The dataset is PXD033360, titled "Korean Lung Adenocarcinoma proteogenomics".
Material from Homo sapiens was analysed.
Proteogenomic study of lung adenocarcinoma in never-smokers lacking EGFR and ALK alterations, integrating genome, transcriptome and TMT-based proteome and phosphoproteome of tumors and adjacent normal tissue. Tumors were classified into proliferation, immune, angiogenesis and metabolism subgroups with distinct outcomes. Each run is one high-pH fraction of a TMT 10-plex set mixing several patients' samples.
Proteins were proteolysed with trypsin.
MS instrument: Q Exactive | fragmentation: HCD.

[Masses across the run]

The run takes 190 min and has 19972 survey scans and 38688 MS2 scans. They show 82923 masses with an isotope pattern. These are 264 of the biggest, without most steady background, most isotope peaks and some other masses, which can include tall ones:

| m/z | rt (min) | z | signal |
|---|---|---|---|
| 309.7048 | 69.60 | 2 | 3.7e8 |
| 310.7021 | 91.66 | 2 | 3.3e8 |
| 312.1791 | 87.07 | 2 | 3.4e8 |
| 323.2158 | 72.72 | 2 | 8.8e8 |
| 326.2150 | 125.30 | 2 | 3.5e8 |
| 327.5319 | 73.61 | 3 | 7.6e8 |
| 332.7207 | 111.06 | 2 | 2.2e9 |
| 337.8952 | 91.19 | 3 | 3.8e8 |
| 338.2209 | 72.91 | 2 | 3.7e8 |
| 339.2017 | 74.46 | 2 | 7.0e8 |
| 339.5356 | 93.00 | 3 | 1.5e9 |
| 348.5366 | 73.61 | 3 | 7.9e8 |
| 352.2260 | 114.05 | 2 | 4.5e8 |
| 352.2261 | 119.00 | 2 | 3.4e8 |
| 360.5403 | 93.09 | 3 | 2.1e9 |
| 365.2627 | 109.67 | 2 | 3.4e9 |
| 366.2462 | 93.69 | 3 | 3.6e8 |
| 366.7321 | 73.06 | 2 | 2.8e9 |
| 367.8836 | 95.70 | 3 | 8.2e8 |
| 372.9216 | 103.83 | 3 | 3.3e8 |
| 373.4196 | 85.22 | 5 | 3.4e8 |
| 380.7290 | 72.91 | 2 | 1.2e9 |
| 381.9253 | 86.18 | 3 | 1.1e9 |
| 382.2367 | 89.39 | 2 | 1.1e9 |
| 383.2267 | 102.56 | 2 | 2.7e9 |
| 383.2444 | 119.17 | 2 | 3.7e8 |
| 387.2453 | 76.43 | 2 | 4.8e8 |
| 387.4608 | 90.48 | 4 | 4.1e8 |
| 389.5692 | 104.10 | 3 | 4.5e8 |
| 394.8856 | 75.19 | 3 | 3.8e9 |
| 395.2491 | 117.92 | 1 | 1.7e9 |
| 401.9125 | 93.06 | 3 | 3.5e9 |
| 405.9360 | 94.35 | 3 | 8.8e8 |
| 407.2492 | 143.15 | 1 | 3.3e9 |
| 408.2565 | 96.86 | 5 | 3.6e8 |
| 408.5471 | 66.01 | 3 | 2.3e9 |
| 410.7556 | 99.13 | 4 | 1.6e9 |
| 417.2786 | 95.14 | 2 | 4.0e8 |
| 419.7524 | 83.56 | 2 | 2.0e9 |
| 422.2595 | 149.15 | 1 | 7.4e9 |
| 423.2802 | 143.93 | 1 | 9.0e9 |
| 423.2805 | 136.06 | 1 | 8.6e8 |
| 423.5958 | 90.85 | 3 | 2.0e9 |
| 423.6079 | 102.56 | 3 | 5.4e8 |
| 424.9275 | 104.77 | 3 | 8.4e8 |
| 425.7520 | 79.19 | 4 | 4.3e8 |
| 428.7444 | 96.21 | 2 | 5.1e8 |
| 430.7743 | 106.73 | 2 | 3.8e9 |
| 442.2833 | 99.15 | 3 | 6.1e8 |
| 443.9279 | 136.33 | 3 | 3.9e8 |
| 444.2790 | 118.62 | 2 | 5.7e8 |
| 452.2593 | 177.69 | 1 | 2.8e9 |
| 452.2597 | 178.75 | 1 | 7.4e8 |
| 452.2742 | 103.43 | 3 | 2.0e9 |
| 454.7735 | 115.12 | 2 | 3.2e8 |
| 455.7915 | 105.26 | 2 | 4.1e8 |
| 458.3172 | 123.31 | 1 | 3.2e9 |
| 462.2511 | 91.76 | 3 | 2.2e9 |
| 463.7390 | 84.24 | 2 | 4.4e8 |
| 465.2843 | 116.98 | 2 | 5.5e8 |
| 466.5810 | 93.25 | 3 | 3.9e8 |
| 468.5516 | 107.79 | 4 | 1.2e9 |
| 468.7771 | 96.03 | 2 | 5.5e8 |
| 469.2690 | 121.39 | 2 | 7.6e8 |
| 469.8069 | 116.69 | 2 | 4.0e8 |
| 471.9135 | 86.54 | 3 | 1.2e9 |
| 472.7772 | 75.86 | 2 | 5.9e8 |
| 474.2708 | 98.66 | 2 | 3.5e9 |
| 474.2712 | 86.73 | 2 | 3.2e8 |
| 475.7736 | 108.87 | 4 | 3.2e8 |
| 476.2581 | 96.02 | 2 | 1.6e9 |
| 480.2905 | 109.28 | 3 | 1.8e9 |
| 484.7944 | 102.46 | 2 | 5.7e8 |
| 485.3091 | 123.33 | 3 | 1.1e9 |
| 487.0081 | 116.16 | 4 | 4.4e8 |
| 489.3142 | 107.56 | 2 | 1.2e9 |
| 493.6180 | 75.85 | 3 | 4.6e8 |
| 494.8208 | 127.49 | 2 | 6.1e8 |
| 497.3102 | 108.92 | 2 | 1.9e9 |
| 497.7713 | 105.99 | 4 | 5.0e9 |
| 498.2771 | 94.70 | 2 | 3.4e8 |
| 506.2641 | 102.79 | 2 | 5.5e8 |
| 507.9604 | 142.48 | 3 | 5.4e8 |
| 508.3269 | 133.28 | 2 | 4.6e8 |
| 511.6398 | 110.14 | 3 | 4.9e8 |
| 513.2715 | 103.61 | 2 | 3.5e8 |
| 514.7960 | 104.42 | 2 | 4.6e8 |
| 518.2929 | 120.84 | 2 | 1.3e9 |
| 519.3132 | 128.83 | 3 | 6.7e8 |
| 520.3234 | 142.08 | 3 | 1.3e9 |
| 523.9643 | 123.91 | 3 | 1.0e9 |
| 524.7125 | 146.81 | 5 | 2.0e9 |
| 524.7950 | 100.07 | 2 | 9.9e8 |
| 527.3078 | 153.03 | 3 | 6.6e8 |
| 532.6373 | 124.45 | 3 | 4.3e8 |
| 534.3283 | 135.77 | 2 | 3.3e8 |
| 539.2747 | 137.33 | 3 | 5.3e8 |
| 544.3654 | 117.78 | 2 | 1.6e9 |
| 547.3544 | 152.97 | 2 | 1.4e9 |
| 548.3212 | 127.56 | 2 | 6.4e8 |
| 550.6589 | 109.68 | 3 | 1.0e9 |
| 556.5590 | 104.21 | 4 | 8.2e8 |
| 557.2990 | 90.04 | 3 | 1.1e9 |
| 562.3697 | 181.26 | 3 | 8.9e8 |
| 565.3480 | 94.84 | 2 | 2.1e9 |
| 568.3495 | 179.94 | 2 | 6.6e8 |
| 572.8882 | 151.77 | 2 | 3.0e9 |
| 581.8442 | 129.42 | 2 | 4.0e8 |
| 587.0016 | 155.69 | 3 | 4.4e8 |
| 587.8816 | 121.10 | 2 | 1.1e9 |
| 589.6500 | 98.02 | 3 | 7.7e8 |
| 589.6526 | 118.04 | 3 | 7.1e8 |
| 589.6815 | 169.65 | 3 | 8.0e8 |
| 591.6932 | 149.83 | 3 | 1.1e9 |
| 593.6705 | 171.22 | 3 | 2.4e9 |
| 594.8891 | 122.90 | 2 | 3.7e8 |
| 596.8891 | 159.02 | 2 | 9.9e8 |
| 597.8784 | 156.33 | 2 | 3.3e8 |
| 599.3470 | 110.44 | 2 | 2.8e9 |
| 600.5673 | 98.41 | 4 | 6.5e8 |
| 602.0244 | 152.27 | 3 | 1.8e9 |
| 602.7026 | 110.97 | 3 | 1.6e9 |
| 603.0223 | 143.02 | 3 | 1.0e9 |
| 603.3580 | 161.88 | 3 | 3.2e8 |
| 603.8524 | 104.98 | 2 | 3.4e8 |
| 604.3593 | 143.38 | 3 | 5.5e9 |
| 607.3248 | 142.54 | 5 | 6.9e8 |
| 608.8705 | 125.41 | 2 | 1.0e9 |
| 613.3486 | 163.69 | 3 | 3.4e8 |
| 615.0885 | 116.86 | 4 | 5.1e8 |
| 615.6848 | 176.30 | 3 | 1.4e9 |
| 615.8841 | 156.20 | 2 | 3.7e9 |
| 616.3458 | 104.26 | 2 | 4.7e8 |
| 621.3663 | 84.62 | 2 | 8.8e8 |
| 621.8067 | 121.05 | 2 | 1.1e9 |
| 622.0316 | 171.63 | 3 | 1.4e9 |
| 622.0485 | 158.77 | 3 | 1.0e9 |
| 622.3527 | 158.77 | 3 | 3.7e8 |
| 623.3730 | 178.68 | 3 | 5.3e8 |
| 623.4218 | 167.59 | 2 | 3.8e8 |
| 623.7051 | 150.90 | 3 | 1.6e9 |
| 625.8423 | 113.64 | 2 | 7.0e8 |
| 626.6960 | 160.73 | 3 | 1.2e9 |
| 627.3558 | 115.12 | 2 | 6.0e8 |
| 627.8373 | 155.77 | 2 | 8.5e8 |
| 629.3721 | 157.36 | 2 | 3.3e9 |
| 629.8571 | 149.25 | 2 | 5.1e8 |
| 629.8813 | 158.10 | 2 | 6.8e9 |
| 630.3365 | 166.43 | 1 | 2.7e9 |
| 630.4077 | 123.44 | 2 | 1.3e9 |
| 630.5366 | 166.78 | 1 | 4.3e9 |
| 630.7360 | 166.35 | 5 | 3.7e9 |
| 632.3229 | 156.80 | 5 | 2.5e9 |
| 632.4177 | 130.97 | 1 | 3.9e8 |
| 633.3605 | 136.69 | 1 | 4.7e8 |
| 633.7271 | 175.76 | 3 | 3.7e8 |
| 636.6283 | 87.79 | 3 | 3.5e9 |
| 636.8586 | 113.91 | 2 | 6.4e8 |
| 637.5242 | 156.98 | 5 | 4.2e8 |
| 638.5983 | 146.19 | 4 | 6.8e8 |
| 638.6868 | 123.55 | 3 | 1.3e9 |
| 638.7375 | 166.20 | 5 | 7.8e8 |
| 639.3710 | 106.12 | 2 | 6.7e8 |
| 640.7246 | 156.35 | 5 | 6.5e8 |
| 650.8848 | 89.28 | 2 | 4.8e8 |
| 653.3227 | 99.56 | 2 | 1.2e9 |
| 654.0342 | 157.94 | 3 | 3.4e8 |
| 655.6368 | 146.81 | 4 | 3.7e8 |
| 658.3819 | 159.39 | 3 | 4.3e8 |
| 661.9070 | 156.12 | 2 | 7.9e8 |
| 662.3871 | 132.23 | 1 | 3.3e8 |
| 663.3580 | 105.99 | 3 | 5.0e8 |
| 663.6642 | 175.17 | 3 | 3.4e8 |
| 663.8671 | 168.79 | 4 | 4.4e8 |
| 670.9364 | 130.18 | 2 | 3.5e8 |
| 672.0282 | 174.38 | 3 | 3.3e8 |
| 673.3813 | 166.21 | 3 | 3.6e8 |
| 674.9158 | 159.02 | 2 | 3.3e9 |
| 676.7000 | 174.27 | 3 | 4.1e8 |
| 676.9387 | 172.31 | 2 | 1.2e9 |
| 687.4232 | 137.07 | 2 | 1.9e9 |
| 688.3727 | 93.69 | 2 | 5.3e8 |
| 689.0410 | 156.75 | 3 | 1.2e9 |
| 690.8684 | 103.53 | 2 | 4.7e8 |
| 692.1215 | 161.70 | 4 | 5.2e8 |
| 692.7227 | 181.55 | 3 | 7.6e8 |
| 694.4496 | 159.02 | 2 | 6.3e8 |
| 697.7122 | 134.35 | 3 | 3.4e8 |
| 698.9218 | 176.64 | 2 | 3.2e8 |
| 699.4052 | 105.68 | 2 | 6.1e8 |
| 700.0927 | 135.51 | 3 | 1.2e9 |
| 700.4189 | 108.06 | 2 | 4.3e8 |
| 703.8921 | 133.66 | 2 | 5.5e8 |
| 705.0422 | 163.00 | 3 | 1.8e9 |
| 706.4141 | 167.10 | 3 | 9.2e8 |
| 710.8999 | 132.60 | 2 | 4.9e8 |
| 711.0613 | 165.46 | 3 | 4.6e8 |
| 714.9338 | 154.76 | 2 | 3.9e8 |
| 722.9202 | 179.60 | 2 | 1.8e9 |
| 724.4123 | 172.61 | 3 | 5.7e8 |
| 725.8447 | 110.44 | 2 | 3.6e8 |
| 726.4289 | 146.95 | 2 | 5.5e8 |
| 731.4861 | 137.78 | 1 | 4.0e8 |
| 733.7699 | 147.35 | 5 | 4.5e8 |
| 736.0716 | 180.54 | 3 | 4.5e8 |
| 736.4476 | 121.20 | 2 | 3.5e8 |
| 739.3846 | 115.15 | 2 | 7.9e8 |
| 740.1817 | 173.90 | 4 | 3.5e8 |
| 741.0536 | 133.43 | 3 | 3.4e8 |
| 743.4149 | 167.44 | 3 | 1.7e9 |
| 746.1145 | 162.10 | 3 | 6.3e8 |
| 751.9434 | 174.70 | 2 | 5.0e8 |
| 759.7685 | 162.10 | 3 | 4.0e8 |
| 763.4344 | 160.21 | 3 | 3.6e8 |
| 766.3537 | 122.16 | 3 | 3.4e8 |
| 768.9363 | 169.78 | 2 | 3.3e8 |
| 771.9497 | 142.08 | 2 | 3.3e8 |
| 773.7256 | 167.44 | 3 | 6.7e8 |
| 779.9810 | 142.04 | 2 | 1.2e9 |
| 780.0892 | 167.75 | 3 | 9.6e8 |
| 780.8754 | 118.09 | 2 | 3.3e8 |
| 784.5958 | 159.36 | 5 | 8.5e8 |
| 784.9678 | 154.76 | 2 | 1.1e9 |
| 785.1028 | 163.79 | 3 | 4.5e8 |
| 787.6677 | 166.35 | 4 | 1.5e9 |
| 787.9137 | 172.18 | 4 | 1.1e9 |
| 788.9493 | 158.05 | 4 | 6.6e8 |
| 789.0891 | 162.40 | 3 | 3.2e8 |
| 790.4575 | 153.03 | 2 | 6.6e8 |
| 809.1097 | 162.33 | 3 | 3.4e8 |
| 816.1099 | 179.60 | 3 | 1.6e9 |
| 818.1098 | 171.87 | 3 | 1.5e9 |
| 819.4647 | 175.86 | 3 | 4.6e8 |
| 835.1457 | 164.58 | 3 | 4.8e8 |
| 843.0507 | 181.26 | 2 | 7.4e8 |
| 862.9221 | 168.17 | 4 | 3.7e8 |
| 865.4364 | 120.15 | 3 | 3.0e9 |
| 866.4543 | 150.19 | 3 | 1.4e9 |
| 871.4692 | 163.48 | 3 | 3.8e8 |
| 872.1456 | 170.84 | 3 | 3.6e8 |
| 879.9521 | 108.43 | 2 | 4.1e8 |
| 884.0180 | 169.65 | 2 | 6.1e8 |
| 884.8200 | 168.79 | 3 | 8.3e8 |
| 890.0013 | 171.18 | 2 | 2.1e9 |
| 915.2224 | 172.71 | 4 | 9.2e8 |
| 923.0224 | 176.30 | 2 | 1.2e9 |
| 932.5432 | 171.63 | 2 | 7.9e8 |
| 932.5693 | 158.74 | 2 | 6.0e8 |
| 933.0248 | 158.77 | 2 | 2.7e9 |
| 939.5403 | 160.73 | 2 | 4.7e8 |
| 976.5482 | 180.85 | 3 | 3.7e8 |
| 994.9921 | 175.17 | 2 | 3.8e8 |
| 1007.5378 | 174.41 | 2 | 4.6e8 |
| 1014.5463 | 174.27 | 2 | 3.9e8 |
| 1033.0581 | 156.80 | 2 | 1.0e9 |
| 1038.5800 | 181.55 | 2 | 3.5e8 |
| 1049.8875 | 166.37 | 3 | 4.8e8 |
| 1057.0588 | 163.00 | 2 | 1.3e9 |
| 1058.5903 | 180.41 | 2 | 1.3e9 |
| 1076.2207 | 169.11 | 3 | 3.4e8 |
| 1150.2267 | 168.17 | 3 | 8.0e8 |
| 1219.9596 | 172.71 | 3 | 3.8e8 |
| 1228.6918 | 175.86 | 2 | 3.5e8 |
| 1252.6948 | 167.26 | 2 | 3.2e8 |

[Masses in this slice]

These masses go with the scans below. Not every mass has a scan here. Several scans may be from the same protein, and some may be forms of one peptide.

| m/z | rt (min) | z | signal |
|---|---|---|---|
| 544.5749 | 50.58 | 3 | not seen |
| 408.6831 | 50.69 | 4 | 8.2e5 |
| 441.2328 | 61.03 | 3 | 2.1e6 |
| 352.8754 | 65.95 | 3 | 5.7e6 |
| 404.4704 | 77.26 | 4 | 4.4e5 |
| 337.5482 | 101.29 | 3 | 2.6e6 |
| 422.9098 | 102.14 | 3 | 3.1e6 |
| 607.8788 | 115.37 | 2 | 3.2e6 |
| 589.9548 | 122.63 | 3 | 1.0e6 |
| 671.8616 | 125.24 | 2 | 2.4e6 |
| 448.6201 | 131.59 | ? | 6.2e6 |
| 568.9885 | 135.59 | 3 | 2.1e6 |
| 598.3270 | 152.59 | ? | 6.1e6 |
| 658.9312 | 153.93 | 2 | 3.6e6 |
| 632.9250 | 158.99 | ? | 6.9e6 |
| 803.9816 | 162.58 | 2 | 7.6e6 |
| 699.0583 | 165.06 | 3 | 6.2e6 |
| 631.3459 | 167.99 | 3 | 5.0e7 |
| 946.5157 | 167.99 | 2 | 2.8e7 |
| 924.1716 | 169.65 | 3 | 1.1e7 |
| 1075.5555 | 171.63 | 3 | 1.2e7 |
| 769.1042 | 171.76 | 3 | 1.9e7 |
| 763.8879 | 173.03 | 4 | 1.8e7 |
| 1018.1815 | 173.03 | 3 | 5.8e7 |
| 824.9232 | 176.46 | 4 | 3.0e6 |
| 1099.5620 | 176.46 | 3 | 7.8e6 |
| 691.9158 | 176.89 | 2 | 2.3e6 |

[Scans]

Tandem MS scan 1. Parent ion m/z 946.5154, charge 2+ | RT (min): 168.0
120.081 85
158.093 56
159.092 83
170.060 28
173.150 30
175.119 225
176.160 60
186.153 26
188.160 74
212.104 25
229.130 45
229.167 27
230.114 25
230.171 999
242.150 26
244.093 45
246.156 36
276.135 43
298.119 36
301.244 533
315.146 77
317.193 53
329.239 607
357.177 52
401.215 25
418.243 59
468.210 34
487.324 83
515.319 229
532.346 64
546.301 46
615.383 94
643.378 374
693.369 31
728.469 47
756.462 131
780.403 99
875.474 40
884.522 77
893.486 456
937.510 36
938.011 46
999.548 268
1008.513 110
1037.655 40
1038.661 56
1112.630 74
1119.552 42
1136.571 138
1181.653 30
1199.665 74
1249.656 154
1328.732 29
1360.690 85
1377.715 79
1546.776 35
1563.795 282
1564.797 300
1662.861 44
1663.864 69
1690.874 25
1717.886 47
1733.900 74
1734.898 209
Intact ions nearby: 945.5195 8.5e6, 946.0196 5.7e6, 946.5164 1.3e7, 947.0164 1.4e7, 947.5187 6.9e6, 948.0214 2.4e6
Possible identities:
1) [TMT6plex]-VWQLQDLSFQTAAR - 0.99
Source protein: UDP-glucose:glycoprotein glucosyltransferase 1 (UGGT1, Q9NYU2)
Peak identities: y1 at 175.12 | y2 at 246.16 | y3 at 317.19 | y4 at 418.24 | y5 at 546.30 | y6 at 693.37 | y7 at 780.40 | y8 at 893.49 | y9 at 1008.51 | y10 at 1136.57 | y11 at 1249.66 | y12 at 1377.72 | y13 at 1563.80 | b1 at 329.24 | b2 at 515.32 | b3 at 643.38 | b4 at 756.46 | b5 at 884.52 | b6 at 999.55 | b7 at 1112.63 | b8 at 1199.67 | y1-NH3 at 158.09 | y2-NH3 at 229.13 | y4-NH3 at 401.22 | y8-H2O at 875.47 | y10-NH3 at 1119.55 | y12-NH3 at 1360.69 | y13-NH3 at 1546.78 | b8-H2O at 1181.65 | b9-H2O at 1328.73 | a1 at 301.24 | a2 at 487.32 | a3 at 615.38 | a4 at 728.47 | prec-H2O(2+) at 937.51 | prec-NH3(2+) at 938.01 | int(QT-H2O) at 212.10 | int(QT) at 230.11 | int(QL) at 242.15 | int(QD) at 244.09 | int(FQ) at 276.14 | int(WQ) at 315.15 | int(LQD) at 357.18 | imm(F) at 120.08 | imm(W) at 159.09 | whole tag at 230.17 | y13 isotope at 1564.80

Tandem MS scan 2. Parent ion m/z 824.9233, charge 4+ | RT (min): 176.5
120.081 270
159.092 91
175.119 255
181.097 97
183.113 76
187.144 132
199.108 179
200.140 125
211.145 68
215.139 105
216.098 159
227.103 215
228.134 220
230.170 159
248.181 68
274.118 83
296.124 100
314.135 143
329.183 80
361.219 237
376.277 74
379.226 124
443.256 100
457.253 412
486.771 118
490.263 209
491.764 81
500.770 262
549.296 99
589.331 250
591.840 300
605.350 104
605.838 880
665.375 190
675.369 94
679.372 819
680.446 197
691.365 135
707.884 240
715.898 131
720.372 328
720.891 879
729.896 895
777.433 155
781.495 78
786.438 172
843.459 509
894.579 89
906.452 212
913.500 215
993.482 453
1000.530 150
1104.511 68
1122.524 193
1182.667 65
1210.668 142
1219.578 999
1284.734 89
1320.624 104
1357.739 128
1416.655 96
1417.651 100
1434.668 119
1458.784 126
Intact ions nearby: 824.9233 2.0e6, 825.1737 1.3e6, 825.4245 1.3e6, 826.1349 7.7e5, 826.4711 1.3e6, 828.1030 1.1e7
Possible identities:
1) [TMT6plex]-FLDM[Oxidation]PQSPLFTLNLNTPESWMVESVR - 0.90
Source protein: UDP-glucose:glycoprotein glucosyltransferase 1 (UGGT1, Q9NYU2)
Peak identities: y1 at 175.12 | y3 at 361.22 | y4 at 490.26 | y5 at 589.33 | y6 at 720.37 | y7 at 906.45 | y8 at 993.48 | y9 at 1122.52 | y10 at 1219.58 | y11 at 1320.62 | y12 at 1434.67 | b3 at 605.35 | y9-H2O at 1104.51 | y12-H2O at 1416.66 | y12-NH3 at 1417.65 | b6-CH4SO at 913.50 | b7-CH4SO at 1000.53 | b9-CH4SO at 1210.67 | b10-CH4SO at 1357.74 | b11-CH4SO at 1458.78 | int(PES-H2O) at 296.12 | int(PES) at 314.14 | int(TLN) at 329.18 | imm(F) at 120.08 | imm(W) at 159.09 | whole tag at 230.17

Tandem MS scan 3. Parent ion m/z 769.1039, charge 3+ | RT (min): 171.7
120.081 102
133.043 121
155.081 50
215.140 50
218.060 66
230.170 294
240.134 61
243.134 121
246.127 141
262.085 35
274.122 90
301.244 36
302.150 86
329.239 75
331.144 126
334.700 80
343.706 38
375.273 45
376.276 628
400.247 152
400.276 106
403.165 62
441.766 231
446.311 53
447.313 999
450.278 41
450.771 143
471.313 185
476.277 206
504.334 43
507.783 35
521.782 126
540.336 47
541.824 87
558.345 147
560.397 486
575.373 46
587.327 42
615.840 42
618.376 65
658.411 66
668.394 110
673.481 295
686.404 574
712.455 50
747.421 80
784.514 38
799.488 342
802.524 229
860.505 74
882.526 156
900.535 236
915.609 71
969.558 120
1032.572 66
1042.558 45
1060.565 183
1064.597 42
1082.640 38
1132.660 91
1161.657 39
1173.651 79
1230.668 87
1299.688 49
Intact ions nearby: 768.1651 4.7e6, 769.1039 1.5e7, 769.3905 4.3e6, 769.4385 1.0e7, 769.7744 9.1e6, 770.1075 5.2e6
Possible identities:
1) [TMT6plex]-VAASQLTC[Carbamidomethyl]LGC[Carbamidomethyl]LELIAK[TMT6plex] - 0.99
Source protein: UDP-N-acetylglucosamine--peptide N-acetylglucosaminyltransferase 110 kDa subunit (OGT, O15294)
Peak identities: y1 at 376.28 | y2 at 447.31 | y3 at 560.40 | y4 at 673.48 | y5 at 802.52 | y6 at 915.61 | y8 at 1132.66 | b1 at 329.24 | b2 at 400.28 | b3 at 471.31 | b4 at 558.35 | b5 at 686.40 | b6 at 799.49 | b7 at 900.54 | b8 at 1060.57 | b9 at 1173.65 | b10 at 1230.67 | y5-H2O at 784.51 | b4-H2O at 540.34 | b5-H2O at 668.39 | b7-H2O at 882.53 | b8-H2O at 1042.56 | a1 at 301.24 | a5 at 658.41 | a8 at 1032.57 | int(LT) at 215.14 | int(GC[Carbamidomethyl]) at 218.06 | int(LE) at 243.13 | int(C[Carbamidomethyl]L-CO) at 246.13 | int(TC[Carbamidomethyl]) at 262.09 | int(C[Carbamidomethyl]L) at 274.12 | int(C[Carbamidomethyl]LG) at 331.14 | int(C[Carbamidomethyl]LE) at 403.17 | imm(C(cam)) at 133.04 | whole tag at 230.17

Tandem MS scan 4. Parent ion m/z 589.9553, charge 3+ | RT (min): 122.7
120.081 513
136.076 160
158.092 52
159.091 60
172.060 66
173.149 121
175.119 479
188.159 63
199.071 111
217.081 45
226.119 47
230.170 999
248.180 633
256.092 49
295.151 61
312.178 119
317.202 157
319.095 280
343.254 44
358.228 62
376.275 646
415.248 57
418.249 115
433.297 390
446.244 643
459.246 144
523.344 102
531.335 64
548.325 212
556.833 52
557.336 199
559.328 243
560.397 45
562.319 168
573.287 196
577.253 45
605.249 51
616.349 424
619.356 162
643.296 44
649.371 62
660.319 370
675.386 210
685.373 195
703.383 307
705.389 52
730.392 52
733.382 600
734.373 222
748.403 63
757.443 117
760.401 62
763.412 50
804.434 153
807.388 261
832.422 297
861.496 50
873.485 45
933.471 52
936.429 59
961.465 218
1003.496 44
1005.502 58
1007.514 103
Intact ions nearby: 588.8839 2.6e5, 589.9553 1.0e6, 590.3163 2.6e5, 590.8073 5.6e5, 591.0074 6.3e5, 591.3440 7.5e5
Possible identities:
1) [TMT6plex]-SEIGSEEFSNFHR - 0.99
Source protein: UDP-glucose:glycoprotein glucosyltransferase 1 (UGGT1, Q9NYU2)
Peak identities: y1 at 175.12 | y2 at 312.18 | y3 at 459.25 | y4 at 573.29 | y5 at 660.32 | y6 at 807.39 | y7 at 936.43 | b1 at 317.20 | b2 at 446.24 | b3 at 559.33 | b4 at 616.35 | b5 at 703.38 | b6 at 832.42 | b7 at 961.47 | y1-NH3 at 158.09 | y2-NH3 at 295.15 | y5-NH3 at 643.30 | b5-H2O at 685.37 | a2 at 418.25 | a3 at 531.34 | a5 at 675.39 | a6 at 804.43 | a7 at 933.47 | int(SE-H2O) at 199.07 | int(SE) at 217.08 | imm(F) at 120.08 | whole tag at 230.17

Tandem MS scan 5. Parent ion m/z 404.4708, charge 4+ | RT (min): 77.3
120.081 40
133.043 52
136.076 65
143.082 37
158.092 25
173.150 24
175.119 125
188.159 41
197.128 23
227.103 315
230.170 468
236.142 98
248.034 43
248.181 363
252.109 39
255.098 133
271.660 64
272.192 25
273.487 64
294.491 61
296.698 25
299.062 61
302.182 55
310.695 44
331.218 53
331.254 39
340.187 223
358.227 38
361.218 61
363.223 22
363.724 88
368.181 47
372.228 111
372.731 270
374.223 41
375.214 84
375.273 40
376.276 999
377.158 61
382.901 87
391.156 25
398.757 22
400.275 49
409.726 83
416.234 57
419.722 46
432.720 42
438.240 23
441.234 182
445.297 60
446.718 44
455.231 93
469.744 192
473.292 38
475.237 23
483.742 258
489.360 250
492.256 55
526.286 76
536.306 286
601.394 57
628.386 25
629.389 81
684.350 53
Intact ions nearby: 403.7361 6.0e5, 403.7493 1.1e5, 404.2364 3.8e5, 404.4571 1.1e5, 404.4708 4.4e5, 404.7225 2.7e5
Possible identities:
1) [TMT6plex]-RPHEC[Carbamidomethyl]GIC[Carbamidomethyl]K[TMT6plex] - 0.99
Source protein: Zinc finger E-box-binding homeobox 1 (ZEB1, P37275)
Peak identities: y1 at 376.28 | y2 at 536.31 | b3(2+) at 310.70 | b4(2+) at 375.21 | b5(2+) at 455.23 | b6(2+) at 483.74 | b3-NH3(2+) at 302.18 | b5-NH3(2+) at 446.72 | imm(C(cam)) at 133.04 | whole tag at 230.17

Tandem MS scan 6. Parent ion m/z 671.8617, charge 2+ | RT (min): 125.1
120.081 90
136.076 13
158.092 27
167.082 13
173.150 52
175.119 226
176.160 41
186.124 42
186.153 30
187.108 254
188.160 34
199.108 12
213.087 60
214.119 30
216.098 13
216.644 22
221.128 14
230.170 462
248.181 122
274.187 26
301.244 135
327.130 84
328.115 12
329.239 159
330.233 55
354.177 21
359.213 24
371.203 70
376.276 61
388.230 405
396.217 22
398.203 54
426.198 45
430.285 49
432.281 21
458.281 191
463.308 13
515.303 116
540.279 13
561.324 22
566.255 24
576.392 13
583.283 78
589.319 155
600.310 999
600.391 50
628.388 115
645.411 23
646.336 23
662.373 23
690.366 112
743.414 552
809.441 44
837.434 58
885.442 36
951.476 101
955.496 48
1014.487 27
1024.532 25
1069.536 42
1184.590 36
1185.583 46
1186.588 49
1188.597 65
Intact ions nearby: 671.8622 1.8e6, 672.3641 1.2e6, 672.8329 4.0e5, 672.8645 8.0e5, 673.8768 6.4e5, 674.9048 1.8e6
Possible identities:
1) [TMT6plex]-VEGLDPDNVR - 0.99
Source protein: G-patch domain and KOW motifs-containing protein (GPKOW, Q92917)
Peak identities: y1 at 175.12 | y2 at 274.19 | y3 at 388.23 | y5 at 600.31 | y8 at 885.44 | y9 at 1014.49 | b1 at 329.24 | b2 at 458.28 | b3 at 515.30 | b4 at 628.39 | b5 at 743.41 | b7 at 955.50 | b8 at 1069.54 | y1-NH3 at 158.09 | y3-NH3 at 371.20 | y5-NH3 at 583.28 | a1 at 301.24 | a2 at 430.29 | a4 at 600.39 | int(NV-CO) at 186.12 | int(DP) at 213.09 | int(NV) at 214.12 | int(PDN) at 327.13 | int(DPD) at 328.12 | int(PDNV) at 426.20 | whole tag at 230.17

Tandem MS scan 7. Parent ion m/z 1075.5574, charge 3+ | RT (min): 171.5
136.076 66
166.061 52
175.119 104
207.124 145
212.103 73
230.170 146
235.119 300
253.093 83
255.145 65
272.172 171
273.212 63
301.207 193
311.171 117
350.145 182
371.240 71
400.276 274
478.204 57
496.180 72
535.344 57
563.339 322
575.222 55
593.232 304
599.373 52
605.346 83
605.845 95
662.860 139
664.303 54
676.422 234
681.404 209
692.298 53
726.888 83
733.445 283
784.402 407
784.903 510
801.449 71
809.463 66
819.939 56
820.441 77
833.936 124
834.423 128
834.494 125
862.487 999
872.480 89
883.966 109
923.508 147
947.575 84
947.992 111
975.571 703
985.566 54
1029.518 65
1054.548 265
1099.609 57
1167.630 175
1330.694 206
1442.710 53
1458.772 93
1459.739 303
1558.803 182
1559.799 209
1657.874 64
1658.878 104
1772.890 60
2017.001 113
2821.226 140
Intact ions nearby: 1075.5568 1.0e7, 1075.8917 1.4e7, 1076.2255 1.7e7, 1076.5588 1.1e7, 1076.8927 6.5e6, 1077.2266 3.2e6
Possible identities:
1) [TMT6plex]-AVYLGELPHDQDVVEYIMNQPNVVPR - 0.99
Source protein: UDP-glucose:glycoprotein glucosyltransferase 1 (UGGT1, Q9NYU2)
Peak identities: y1 at 175.12 | y2 at 272.17 | y3 at 371.24 | y6 at 681.40 | y7 at 809.46 | y8 at 923.51 | y9 at 1054.55 | y10 at 1167.63 | y11 at 1330.69 | y12 at 1459.74 | y13 at 1558.80 | y14 at 1657.87 | y15 at 1772.89 | b1 at 301.21 | b2 at 400.28 | b3 at 563.34 | b4 at 676.42 | b5 at 733.45 | b6 at 862.49 | b7 at 975.57 | b9(2+) at 605.35 | b10(2+) at 662.86 | b11(2+) at 726.89 | b12(2+) at 784.40 | b13(2+) at 833.94 | b15(2+) at 947.99 | b16(2+) at 1029.52 | y2-NH3 at 255.15 | y12-NH3 at 1442.71 | y14-H2O(2+) at 820.44 | a1 at 273.21 | a3 at 535.34 | a6 at 834.49 | a7 at 947.58 | int(PH-CO) at 207.12 | int(PN) at 212.10 | int(PH) at 235.12 | int(HD) at 253.09 | int(PNV) at 311.17 | int(PHD) at 350.15 | int(PHDQ) at 478.20 | int(HDQD) at 496.18 | int(PHDQD) at 593.23 | int(PHDQDV) at 692.30 | imm(Y) at 136.08 | whole tag at 230.17 | b9(2+) isotope at 605.85 | b12(2+) isotope at 784.90 | y13 isotope at 1559.80 | y14 isotope at 1658.88

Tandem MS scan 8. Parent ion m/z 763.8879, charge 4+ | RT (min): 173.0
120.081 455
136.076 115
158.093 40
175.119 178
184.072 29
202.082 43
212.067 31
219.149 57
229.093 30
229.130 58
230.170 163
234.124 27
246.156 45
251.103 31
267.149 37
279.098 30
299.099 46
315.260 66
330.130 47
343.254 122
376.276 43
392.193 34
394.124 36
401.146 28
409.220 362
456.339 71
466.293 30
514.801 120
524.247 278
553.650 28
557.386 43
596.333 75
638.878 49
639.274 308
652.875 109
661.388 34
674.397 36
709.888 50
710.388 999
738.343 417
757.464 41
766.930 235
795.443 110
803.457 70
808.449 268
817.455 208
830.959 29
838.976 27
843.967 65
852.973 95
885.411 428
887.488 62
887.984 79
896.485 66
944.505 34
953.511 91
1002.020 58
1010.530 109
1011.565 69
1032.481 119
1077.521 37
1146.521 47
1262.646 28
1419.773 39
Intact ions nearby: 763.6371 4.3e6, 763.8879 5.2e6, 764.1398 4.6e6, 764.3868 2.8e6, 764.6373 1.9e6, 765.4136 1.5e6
Possible identities:
1) [TMT6plex]-ILTAERDYLDLTASNNFFVDDYAR with an M+1 precursor - 0.99
Source protein: UDP-glucose:glycoprotein glucosyltransferase 1 (UGGT1, Q9NYU2)
Peak identities: y1 at 175.12 | y2 at 246.16 | y3 at 409.22 | y4 at 524.25 | y5 at 639.27 | y6 at 738.34 | y7 at 885.41 | y8 at 1032.48 | y9 at 1146.52 | b1 at 343.25 | b2 at 456.34 | b3 at 557.39 | b5 at 757.46 | b7(2+) at 514.80 | b8(2+) at 596.33 | b9(2+) at 652.88 | b10 at 1419.77 | b10(2+) at 710.39 | b11(2+) at 766.93 | b12(2+) at 817.46 | b13(2+) at 852.97 | b14(2+) at 896.49 | b15(2+) at 953.51 | b16(2+) at 1010.53 | y1-NH3 at 158.09 | y2-NH3 at 229.13 | y3-NH3 at 392.19 | b7-NH3 at 1011.57 | b12-H2O(2+) at 808.45 | b13-H2O(2+) at 843.97 | b14-H2O(2+) at 887.49 | b15-H2O(2+) at 944.51 | b16-NH3(2+) at 1002.02 | a1 at 315.26 | int(SN-H2O) at 184.07 | int(SN) at 202.08 | int(NN) at 229.09 | int(DY-CO) at 251.10 | int(DY) at 279.10 | int(VDD) at 330.13 | int(DDY) at 394.12 | imm(F) at 120.08 | imm(Y) at 136.08 | whole tag at 230.17 | b14-H2O(2+) isotope at 887.98

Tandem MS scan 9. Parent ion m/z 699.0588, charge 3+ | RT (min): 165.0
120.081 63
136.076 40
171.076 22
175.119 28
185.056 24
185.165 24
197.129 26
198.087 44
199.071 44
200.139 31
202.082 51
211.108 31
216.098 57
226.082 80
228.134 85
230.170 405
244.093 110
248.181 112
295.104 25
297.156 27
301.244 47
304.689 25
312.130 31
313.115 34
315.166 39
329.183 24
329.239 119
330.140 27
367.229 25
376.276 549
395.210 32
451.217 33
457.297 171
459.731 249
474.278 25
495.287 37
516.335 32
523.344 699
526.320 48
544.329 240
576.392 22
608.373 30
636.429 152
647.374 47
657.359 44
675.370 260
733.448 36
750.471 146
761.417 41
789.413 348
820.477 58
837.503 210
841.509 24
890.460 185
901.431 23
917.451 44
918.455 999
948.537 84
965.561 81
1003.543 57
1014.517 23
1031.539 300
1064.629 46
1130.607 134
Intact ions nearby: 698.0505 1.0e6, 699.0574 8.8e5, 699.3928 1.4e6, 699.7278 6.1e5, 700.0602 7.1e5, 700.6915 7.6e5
Possible identities:
1) [TMT6plex]-VQSMNEIVQSNLFK[TMT6plex] - 0.99
Source protein: Dedicator of cytokinesis protein 2 (DOCK2, Q92608)
Peak identities: y1 at 376.28 | y2 at 523.34 | y3 at 636.43 | y4 at 750.47 | y5 at 837.50 | y6 at 965.56 | y7 at 1064.63 | b1 at 329.24 | b2 at 457.30 | b3 at 544.33 | b4 at 675.37 | b5 at 789.41 | b6 at 918.46 | b7 at 1031.54 | b8 at 1130.61 | y4-NH3 at 733.45 | y4-NH3(2+) at 367.23 | y5-NH3 at 820.48 | y6-NH3 at 948.54 | y6-H2O(2+) at 474.28 | b3-H2O at 526.32 | b4-H2O at 657.36 | b6-NH3 at 901.43 | b7-NH3 at 1014.52 | a1 at 301.24 | a3 at 516.34 | a4 at 647.37 | a5 at 761.42 | a6 at 890.46 | a7 at 1003.54 | int(QS-H2O) at 198.09 | int(VQ-CO) at 200.14 | int(SN) at 202.08 | int(QS) at 216.10 | int(NE-H2O) at 226.08 | int(VQ) at 228.13 | int(NE) at 244.09 | int(VQS-H2O) at 297.16 | int(QSN-H2O) at 312.13 | int(VQS) at 315.17 | int(QSN) at 330.14 | imm(F) at 120.08 | whole tag at 230.17

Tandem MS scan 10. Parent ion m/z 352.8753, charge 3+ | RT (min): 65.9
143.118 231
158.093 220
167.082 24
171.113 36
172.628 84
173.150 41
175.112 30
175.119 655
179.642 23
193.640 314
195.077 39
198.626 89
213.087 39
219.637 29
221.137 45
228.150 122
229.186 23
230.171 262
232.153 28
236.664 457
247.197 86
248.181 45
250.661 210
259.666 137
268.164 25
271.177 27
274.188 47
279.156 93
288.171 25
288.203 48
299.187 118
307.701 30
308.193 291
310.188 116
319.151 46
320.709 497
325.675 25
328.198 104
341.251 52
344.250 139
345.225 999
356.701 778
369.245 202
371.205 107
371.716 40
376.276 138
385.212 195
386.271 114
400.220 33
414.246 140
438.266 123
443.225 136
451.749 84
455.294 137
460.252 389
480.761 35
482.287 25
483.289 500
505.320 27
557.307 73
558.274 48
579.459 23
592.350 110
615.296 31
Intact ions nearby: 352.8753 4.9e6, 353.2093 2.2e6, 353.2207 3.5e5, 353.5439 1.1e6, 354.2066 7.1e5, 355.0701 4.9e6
Possible identities:
1) [TMT6plex]-RNPN[Deamidated]GIR - 0.99
Source protein: Kynureninase (KYNU, Q16719)
Peak identities: y1 at 175.12 | y2 at 288.20 | y3 at 345.23 | y4 at 460.25 | y5 at 557.31 | y5(2+) at 279.16 | b1 at 386.27 | b1(2+) at 193.64 | b2(2+) at 250.66 | b3(2+) at 299.19 | b4(2+) at 356.70 | b5(2+) at 385.21 | y1-NH3 at 158.09 | y2-NH3 at 271.18 | y3-NH3 at 328.20 | y4-NH3 at 443.23 | b2-NH3 at 483.29 | int(GI-CO) at 143.12 | int(GI) at 171.11 | int(PN[Deamidated]) at 213.09 | whole tag at 230.17

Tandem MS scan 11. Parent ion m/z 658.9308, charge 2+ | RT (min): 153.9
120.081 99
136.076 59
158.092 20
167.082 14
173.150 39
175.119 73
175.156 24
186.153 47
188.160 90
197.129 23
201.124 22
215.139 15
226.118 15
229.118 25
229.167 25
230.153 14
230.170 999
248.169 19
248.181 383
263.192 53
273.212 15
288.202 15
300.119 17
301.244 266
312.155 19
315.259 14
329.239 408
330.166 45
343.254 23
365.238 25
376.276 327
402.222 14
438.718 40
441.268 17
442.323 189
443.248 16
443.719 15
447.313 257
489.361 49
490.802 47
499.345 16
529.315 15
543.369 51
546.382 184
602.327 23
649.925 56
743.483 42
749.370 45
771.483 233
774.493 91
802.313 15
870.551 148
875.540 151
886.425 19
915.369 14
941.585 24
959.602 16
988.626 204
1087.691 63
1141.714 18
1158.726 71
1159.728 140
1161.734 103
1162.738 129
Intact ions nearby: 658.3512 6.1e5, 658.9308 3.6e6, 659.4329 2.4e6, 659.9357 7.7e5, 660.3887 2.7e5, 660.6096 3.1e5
Possible identities:
1) [TMT6plex]-VLTDIVAK[TMT6plex] - 0.99
Source protein: Dedicator of cytokinesis protein 10 (DOCK10, Q96BY6)
Peak identities: y1 at 376.28 | y2 at 447.31 | y3 at 546.38 | y5 at 774.49 | y6 at 875.54 | y7 at 988.63 | b1 at 329.24 | b2 at 442.32 | b3 at 543.37 | b5 at 771.48 | b6 at 870.55 | b7 at 941.59 | a1 at 301.24 | a5 at 743.48 | prec-H2O(2+) at 649.93 | int(LT-H2O) at 197.13 | int(DI-CO) at 201.12 | int(LT) at 215.14 | int(DI) at 229.12 | int(LTD-H2O) at 312.16 | int(LTD) at 330.17 | int(LTDI) at 443.25 | whole tag at 230.17

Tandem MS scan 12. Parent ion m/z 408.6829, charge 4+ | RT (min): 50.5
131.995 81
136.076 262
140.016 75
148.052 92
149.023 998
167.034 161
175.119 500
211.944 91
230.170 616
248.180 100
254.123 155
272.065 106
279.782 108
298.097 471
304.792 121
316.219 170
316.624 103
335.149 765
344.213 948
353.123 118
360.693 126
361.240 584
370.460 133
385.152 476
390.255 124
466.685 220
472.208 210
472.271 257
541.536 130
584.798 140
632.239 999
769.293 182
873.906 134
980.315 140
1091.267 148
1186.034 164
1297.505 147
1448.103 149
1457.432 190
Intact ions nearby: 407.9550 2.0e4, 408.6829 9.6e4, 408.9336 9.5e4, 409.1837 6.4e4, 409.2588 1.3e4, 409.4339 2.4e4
Possible identities:
1) [TMT6plex]-NQNNYHC[Carbamidomethyl]HC[Carbamidomethyl]R - 0.99
Source protein: Sialidase-1 (NEU1, Q99519)
Peak identities: y1 at 175.12 | y2 at 335.15 | y3 at 472.21 | y4 at 632.24 | y4(2+) at 316.62 | y5 at 769.29 | y5(2+) at 385.15 | y6(2+) at 466.69 | b1 at 344.21 | b2 at 472.27 | a1 at 316.22 | int(HC[Carbamidomethyl]) at 298.10 | imm(Y) at 136.08 | whole tag at 230.17

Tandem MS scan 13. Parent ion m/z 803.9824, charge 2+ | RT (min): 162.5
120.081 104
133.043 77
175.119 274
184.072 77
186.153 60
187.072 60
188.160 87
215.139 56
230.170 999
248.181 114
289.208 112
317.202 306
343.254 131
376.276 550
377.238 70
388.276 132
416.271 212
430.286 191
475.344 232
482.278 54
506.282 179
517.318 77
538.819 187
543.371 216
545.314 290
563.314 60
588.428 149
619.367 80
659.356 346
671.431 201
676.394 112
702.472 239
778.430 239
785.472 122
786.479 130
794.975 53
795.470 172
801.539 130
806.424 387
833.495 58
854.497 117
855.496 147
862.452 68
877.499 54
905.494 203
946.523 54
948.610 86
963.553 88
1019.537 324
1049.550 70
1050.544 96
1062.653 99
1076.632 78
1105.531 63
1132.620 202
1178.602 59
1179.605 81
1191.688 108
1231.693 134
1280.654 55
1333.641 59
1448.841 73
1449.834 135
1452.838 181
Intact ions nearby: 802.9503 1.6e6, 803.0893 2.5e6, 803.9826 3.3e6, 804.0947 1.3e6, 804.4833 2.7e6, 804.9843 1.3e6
Possible identities:
1) [TMT6plex]-SVENFVNLVK[TMT6plex] - 0.99
Source protein: Dedicator of cytokinesis protein 2 (DOCK2, Q92608)
Peak identities: y1 at 376.28 | y2 at 475.34 | y3 at 588.43 | y4 at 702.47 | y5 at 801.54 | y6 at 948.61 | y7 at 1062.65 | y8 at 1191.69 | b1 at 317.20 | b2 at 416.27 | b3 at 545.31 | b4 at 659.36 | b5 at 806.42 | b6 at 905.49 | b7 at 1019.54 | b8 at 1132.62 | b9 at 1231.69 | a1 at 289.21 | a2 at 388.28 | a3 at 517.32 | a5 at 778.43 | a6 at 877.50 | prec-H2O(2+) at 794.98 | prec-NH3(2+) at 795.47 | imm(F) at 120.08 | whole tag at 230.17

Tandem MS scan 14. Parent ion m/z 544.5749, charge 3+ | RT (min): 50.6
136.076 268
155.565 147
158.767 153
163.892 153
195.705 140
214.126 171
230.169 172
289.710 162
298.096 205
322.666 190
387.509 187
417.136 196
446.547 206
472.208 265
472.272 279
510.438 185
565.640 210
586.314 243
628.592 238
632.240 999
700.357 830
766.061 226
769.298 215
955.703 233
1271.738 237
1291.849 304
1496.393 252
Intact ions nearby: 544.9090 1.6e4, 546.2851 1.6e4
The same neutral mass as scan 12, at another charge and at about the same time. Shared peaks include that scan's b2, y3, y4 and y5.
Possible identities:
1) [TMT6plex]-NQNNYHC[Carbamidomethyl]HC[Carbamidomethyl]R - 0.99
Source protein: Sialidase-1 (NEU1, Q99519)
Peak identities: y3 at 472.21 | y4 at 632.24 | y5 at 769.30 | b2 at 472.27 | b3 at 586.31 | b4 at 700.36 | int(HC[Carbamidomethyl]) at 298.10 | imm(Y) at 136.08 | whole tag at 230.17

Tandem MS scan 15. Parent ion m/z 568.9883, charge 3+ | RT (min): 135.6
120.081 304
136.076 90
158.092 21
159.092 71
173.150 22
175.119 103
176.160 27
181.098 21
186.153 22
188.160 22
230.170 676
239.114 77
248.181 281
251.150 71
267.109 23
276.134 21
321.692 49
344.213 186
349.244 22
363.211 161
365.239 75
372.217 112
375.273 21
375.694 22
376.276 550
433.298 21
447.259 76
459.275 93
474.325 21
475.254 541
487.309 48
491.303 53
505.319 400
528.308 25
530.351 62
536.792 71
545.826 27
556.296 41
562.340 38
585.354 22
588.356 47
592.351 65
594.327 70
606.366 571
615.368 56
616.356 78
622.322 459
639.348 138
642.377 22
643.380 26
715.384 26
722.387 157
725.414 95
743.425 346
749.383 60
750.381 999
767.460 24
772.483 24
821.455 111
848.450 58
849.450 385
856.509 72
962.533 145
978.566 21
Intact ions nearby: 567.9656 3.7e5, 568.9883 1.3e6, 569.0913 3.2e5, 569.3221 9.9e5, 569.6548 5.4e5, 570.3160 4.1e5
Possible identities:
1) [TMT6plex]-NMFQVIHTEK[TMT6plex] - 0.99
Source protein: Ras GTPase-activating protein 2 (RASA2, Q15283)
Peak identities: y1 at 376.28 | y2 at 505.32 | y3 at 606.37 | y4 at 743.43 | y4(2+) at 372.22 | y5 at 856.51 | b1 at 344.21 | b2 at 475.25 | b3 at 622.32 | b4 at 750.38 | b5 at 849.45 | b6 at 962.53 | y2-H2O at 487.31 | y3-H2O at 588.36 | y4-H2O at 725.41 | y4-H2O(2+) at 363.21 | a2 at 447.26 | a3 at 594.33 | a4 at 722.39 | a5 at 821.46 | int(HT) at 239.11 | int(IH) at 251.15 | int(FQ) at 276.13 | imm(F) at 120.08 | whole tag at 230.17

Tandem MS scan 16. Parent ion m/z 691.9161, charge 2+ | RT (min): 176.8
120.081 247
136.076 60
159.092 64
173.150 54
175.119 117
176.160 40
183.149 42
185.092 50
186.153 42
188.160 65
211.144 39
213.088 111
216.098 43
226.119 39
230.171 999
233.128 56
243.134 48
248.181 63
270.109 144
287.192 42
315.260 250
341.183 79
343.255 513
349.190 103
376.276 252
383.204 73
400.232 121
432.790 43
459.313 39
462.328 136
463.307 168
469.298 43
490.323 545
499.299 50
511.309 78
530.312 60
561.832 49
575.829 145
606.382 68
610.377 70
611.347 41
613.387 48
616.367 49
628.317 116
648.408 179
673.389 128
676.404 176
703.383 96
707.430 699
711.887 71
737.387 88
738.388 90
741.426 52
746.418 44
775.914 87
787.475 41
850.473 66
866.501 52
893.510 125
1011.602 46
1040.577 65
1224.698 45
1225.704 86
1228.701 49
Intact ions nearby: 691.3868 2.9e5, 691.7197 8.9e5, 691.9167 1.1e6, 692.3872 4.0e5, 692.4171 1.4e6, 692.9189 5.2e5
Possible identities:
1) [TMT6plex]-LFWPFSK[TMT6plex] - 0.99
Source protein: Rab GTPase-activating protein 1 (RABGAP1, Q9Y3P9)
Peak identities: y1 at 376.28 | y2 at 463.31 | y3 at 610.38 | y4 at 707.43 | y5 at 893.51 | y6 at 1040.58 | b1 at 343.26 | b2 at 490.32 | b3 at 676.40 | a1 at 315.26 | a2 at 462.33 | a3 at 648.41 | imm(F) at 120.08 | imm(W) at 159.09 | whole tag at 230.17

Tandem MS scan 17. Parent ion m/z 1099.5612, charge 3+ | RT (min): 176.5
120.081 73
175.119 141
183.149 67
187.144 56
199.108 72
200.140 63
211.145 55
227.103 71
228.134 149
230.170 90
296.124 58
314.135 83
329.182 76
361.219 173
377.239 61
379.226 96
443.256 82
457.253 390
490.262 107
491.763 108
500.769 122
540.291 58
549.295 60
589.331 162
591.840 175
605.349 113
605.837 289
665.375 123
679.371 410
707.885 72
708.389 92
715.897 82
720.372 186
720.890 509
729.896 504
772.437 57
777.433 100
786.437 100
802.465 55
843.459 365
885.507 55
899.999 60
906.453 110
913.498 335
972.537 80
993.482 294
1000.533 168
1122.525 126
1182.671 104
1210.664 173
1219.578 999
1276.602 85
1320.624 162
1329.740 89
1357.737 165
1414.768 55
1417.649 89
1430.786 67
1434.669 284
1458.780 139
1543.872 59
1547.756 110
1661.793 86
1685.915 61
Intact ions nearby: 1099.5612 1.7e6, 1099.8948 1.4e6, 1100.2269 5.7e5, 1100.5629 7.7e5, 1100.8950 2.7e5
The same neutral mass as scan 2, at another charge and at about the same time. Shared peaks include that scan's y5, y6, y7, y8, y9, y10, y11 and y12.
Possible identities:
1) [TMT6plex]-FLDM[Oxidation]PQSPLFTLNLNTPESWMVESVR - 0.99
Source protein: UDP-glucose:glycoprotein glucosyltransferase 1 (UGGT1, Q9NYU2)
Peak identities: y1 at 175.12 | y3 at 361.22 | y4 at 490.26 | y5 at 589.33 | y6 at 720.37 | y7 at 906.45 | y8 at 993.48 | y9 at 1122.53 | y10 at 1219.58 | y11 at 1320.62 | y12 at 1434.67 | y13 at 1547.76 | y14 at 1661.79 | b1 at 377.24 | b3 at 605.35 | y12-NH3 at 1417.65 | b6-CH4SO at 913.50 | b7-CH4SO at 1000.53 | b9-CH4SO at 1210.66 | b10-CH4SO at 1357.74 | b11-CH4SO at 1458.78 | b13-CH4SO at 1685.92 | int(PES-H2O) at 296.12 | int(PES) at 314.14 | int(TLN) at 329.18 | imm(F) at 120.08 | whole tag at 230.17

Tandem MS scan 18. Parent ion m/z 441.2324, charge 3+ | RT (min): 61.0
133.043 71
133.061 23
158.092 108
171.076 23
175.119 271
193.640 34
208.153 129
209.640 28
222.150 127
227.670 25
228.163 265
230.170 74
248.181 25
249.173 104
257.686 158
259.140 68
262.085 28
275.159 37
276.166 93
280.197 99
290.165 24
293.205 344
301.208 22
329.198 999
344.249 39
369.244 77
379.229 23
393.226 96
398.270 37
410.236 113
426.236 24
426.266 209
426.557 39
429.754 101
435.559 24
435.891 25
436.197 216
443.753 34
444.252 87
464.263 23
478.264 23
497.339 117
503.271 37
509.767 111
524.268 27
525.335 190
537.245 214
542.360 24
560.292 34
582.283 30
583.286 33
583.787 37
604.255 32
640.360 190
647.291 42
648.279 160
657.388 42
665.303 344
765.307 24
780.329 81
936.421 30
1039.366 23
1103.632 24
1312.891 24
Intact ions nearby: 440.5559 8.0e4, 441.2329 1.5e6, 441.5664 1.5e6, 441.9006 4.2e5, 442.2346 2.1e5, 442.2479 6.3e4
Possible identities:
1) [TMT6plex]-RGVDQTC[Carbamidomethyl]TR - 0.99
Source protein: Dedicator of cytokinesis protein 10 (DOCK10, Q96BY6)
Peak identities: y1 at 175.12 | y2 at 276.17 | y3 at 436.20 | y4 at 537.25 | y5 at 665.30 | y6 at 780.33 | y8 at 936.42 | b1(2+) at 193.64 | b2(2+) at 222.15 | b3 at 542.36 | b4 at 657.39 | b4(2+) at 329.20 | b5(2+) at 393.23 | b6(2+) at 443.75 | y1-NH3 at 158.09 | y2-NH3 at 259.14 | y5-H2O at 647.29 | y5-NH3 at 648.28 | b2-NH3 at 426.27 | b3-NH3 at 525.34 | b4-NH3 at 640.36 | prec-NH3(3+) at 435.56 | int(TC[Carbamidomethyl]) at 262.09 | imm(C(cam)) at 133.04 | whole tag at 230.17 | prec-NH3(3+) isotope at 435.89

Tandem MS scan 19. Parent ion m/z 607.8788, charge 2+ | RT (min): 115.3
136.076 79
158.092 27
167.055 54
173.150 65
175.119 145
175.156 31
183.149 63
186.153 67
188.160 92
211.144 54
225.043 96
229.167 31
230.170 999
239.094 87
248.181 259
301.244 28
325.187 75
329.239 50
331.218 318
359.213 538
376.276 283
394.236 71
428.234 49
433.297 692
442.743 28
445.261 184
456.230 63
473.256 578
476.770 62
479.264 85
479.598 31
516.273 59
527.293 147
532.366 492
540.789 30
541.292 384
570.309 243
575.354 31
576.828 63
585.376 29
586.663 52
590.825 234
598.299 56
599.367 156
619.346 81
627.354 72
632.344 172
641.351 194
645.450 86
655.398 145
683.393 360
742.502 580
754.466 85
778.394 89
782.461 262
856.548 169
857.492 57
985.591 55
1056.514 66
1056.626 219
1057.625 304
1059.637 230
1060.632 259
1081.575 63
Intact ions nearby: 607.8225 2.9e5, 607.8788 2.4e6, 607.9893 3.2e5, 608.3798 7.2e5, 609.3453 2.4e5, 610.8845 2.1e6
Possible identities:
1) [TMT6plex]-ENPIVGK[TMT6plex] - 0.99
Source protein: Ras GTPase-activating protein 2 (RASA2, Q15283)
Peak identities: y1 at 376.28 | y2 at 433.30 | y3 at 532.37 | y4 at 645.45 | y5 at 742.50 | y6 at 856.55 | b1 at 359.21 | b2 at 473.26 | b3 at 570.31 | b4 at 683.39 | b5 at 782.46 | b2-NH3 at 456.23 | a1 at 331.22 | a2 at 445.26 | a4 at 655.40 | a5 at 754.47 | prec-NH3(2+) at 599.37 | int(PI-CO) at 183.15 | int(PI) at 211.14 | int(NPI) at 325.19 | whole tag at 230.17

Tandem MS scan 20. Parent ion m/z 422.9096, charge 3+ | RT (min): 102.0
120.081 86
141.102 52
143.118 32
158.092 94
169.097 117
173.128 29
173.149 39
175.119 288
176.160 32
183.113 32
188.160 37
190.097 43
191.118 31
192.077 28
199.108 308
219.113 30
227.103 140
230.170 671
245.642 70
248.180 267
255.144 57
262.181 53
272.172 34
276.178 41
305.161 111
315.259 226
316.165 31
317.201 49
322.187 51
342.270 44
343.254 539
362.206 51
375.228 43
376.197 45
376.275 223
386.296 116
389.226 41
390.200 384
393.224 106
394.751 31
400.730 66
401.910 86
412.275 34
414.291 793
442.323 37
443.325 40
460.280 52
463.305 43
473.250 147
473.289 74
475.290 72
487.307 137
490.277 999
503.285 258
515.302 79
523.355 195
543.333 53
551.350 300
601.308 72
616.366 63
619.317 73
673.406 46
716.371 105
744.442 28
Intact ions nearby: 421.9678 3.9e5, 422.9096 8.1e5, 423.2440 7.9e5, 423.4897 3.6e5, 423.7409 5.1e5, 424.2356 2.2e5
Possible identities:
1) [TMT6plex]-IAHPEPAFR - 0.99
Source protein: Mitochondrial intermediate peptidase (MIPEP, Q99797)
Peak identities: y1 at 175.12 | y2 at 322.19 | y3 at 393.22 | y4 at 490.28 | y4(2+) at 245.64 | y5 at 619.32 | y6 at 716.37 | b1 at 343.25 | b2 at 414.29 | b3 at 551.35 | b3(2+) at 276.18 | b5(2+) at 389.23 | y1-NH3 at 158.09 | y2-NH3 at 305.16 | y3-NH3 at 376.20 | y4-NH3 at 473.25 | y5-H2O at 601.31 | a1 at 315.26 | a2 at 386.30 | a3 at 523.36 | int(PA-CO) at 141.10 | int(PA) at 169.10 | int(AF-CO) at 191.12 | int(PE-CO) at 199.11 | int(AF) at 219.11 | int(PE) at 227.10 | int(PAF) at 316.17 | imm(F) at 120.08 | whole tag at 230.17

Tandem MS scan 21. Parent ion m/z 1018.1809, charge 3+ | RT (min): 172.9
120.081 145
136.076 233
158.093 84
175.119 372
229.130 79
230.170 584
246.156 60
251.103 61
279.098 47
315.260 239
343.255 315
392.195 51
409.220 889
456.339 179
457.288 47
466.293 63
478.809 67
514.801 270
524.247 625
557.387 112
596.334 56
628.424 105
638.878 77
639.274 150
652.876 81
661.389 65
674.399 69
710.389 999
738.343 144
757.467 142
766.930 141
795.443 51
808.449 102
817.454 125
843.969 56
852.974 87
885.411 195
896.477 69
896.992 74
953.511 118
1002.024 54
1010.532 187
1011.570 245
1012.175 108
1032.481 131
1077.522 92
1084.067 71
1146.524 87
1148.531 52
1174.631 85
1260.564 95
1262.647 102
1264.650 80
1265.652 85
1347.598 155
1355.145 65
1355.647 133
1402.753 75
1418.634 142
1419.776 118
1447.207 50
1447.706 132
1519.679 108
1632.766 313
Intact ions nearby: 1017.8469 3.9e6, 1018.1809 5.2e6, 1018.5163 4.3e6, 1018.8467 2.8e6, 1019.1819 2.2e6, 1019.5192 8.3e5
Possible identities:
1) [TMT6plex]-ILTAERDYLDLTASNNFFVDDYAR with an M+1 precursor - 0.99
Source protein: UDP-glucose:glycoprotein glucosyltransferase 1 (UGGT1, Q9NYU2)
Peak identities: y1 at 175.12 | y2 at 246.16 | y3 at 409.22 | y4 at 524.25 | y5 at 639.27 | y6 at 738.34 | y7 at 885.41 | y8 at 1032.48 | y9 at 1146.52 | y10 at 1260.56 | y11 at 1347.60 | y12 at 1418.63 | y13 at 1519.68 | y14 at 1632.77 | y23(2+) at 1355.15 | b1 at 343.26 | b2 at 456.34 | b3 at 557.39 | b4 at 628.42 | b5 at 757.47 | b6(2+) at 457.29 | b7(2+) at 514.80 | b8(2+) at 596.33 | b9(2+) at 652.88 | b10 at 1419.78 | b10(2+) at 710.39 | b11(2+) at 766.93 | b12(2+) at 817.45 | b13(2+) at 852.97 | b15(2+) at 953.51 | b16(2+) at 1010.53 | b17(2+) at 1084.07 | b20(2+) at 1264.65 | y1-NH3 at 158.09 | y2-NH3 at 229.13 | y3-NH3 at 392.20 | b7-NH3 at 1011.57 | b8-NH3 at 1174.63 | b10-NH3 at 1402.75 | b12-H2O(2+) at 808.45 | b13-H2O(2+) at 843.97 | b16-NH3(2+) at 1002.02 | a1 at 315.26 | prec-NH3(3+) at 1012.18 | int(DY-CO) at 251.10 | int(DY) at 279.10 | imm(F) at 120.08 | imm(Y) at 136.08 | whole tag at 230.17 | y23(2+) isotope at 1355.65

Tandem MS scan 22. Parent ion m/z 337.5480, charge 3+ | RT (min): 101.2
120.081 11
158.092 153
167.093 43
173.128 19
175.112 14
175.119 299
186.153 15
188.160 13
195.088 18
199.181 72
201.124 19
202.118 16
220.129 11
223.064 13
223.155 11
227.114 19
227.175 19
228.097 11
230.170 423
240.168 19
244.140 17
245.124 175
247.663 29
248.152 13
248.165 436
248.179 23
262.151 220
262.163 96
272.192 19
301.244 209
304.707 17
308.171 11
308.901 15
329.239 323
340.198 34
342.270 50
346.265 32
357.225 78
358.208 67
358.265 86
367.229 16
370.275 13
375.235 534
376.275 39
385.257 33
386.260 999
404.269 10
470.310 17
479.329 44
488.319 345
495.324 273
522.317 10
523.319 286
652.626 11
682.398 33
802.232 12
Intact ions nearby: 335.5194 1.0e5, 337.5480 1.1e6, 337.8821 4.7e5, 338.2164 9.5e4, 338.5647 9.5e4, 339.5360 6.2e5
Possible identities:
1) [TMT6plex]-VGHLLSR - 0.99
Source protein: G-patch domain and KOW motifs-containing protein (GPKOW, Q92917)
Peak identities: y1 at 175.12 | y2 at 262.15 | y3 at 375.24 | y4 at 488.32 | y6 at 682.40 | b1 at 329.24 | b2 at 386.26 | b3 at 523.32 | b3(2+) at 262.16 | y1-NH3 at 158.09 | y2-H2O at 244.14 | y2-NH3 at 245.12 | y3-H2O at 357.23 | y3-NH3 at 358.21 | y4-H2O at 470.31 | a1 at 301.24 | a2 at 358.27 | a3 at 495.32 | int(GH-CO) at 167.09 | int(LS-CO) at 173.13 | int(GH) at 195.09 | int(LL-CO) at 199.18 | int(LS) at 201.12 | int(LL) at 227.18 | int(GHL) at 308.17 | whole tag at 230.17

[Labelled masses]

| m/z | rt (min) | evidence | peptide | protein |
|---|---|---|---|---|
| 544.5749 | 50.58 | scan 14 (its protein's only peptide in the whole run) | [TMT6plex]-NQNNYHC[Carbamidomethyl]HC[Carbamidomethyl]R | NEU1 (rests on one peptide) |
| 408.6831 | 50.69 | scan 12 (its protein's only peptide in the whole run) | [TMT6plex]-NQNNYHC[Carbamidomethyl]HC[Carbamidomethyl]R | NEU1 (rests on one peptide) |
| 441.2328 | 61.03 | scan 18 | [TMT6plex]-RGVDQTC[Carbamidomethyl]TR | DOCK10 |
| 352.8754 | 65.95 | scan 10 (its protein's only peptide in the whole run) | [TMT6plex]-RNPN[Deamidated]GIR | KYNU (rests on one peptide) |
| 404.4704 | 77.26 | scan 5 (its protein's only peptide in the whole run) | [TMT6plex]-RPHEC[Carbamidomethyl]GIC[Carbamidomethyl]K[TMT6plex] | ZEB1 (rests on one peptide) |
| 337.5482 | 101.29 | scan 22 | [TMT6plex]-VGHLLSR | GPKOW |
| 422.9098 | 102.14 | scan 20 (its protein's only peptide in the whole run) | [TMT6plex]-IAHPEPAFR | MIPEP (rests on one peptide) |
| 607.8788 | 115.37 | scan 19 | [TMT6plex]-ENPIVGK[TMT6plex] | RASA2 |
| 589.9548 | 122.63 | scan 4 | [TMT6plex]-SEIGSEEFSNFHR | UGGT1 |
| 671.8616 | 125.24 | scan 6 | [TMT6plex]-VEGLDPDNVR | GPKOW |
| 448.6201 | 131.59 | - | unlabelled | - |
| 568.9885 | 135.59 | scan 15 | [TMT6plex]-NMFQVIHTEK[TMT6plex] | RASA2 |
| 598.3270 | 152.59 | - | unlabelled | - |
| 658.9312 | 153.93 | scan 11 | [TMT6plex]-VLTDIVAK[TMT6plex] | DOCK10 |
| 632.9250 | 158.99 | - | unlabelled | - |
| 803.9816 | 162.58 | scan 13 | [TMT6plex]-SVENFVNLVK[TMT6plex] | DOCK2 |
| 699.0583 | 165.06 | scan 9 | [TMT6plex]-VQSMNEIVQSNLFK[TMT6plex] | DOCK2 |
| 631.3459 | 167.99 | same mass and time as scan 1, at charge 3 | [TMT6plex]-VWQLQDLSFQTAAR | UGGT1 |
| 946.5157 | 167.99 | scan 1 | [TMT6plex]-VWQLQDLSFQTAAR | UGGT1 |
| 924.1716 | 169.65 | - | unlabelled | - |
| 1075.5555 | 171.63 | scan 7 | [TMT6plex]-AVYLGELPHDQDVVEYIMNQPNVVPR | UGGT1 |
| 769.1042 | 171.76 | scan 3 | [TMT6plex]-VAASQLTC[Carbamidomethyl]LGC[Carbamidomethyl]LELIAK[TMT6plex] | OGT |
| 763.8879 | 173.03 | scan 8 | [TMT6plex]-ILTAERDYLDLTASNNFFVDDYAR with an M+1 precursor | UGGT1 |
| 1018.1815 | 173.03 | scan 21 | [TMT6plex]-ILTAERDYLDLTASNNFFVDDYAR with an M+1 precursor | UGGT1 |
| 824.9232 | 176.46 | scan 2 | [TMT6plex]-FLDM[Oxidation]PQSPLFTLNLNTPESWMVESVR | UGGT1 |
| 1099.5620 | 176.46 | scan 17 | [TMT6plex]-FLDM[Oxidation]PQSPLFTLNLNTPESWMVESVR | UGGT1 |
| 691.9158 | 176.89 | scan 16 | [TMT6plex]-LFWPFSK[TMT6plex] | RABGAP1 |

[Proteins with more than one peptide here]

- Scans 1, 2, 4, 7, 8, 17 and 21: 5 peptides of UDP-glucose:glycoprotein glucosyltransferase 1 (UGGT1, Q9NYU2). These scans cover residues 200-212, 320-333, 669-694, 699-722 and 1061-1086 of its 1555 residues.
- Scans 6 and 22: 2 peptides of G-patch domain and KOW motifs-containing protein (GPKOW, Q92917). These scans cover residues 261-270 and 433-439 of its 476 residues.
- Scans 9 and 13: 2 peptides of Dedicator of cytokinesis protein 2 (DOCK2, Q92608). These scans cover residues 836-849 and 1170-1179 of its 1830 residues.
- Scans 11 and 18: 2 peptides of Dedicator of cytokinesis protein 10 (DOCK10, Q96BY6). These scans cover residues 928-935 and 2158-2166 of its 2186 residues.
- Scans 15 and 19: 2 peptides of Ras GTPase-activating protein 2 (RASA2, Q15283). These scans cover residues 673-682 and 842-848 of its 850 residues.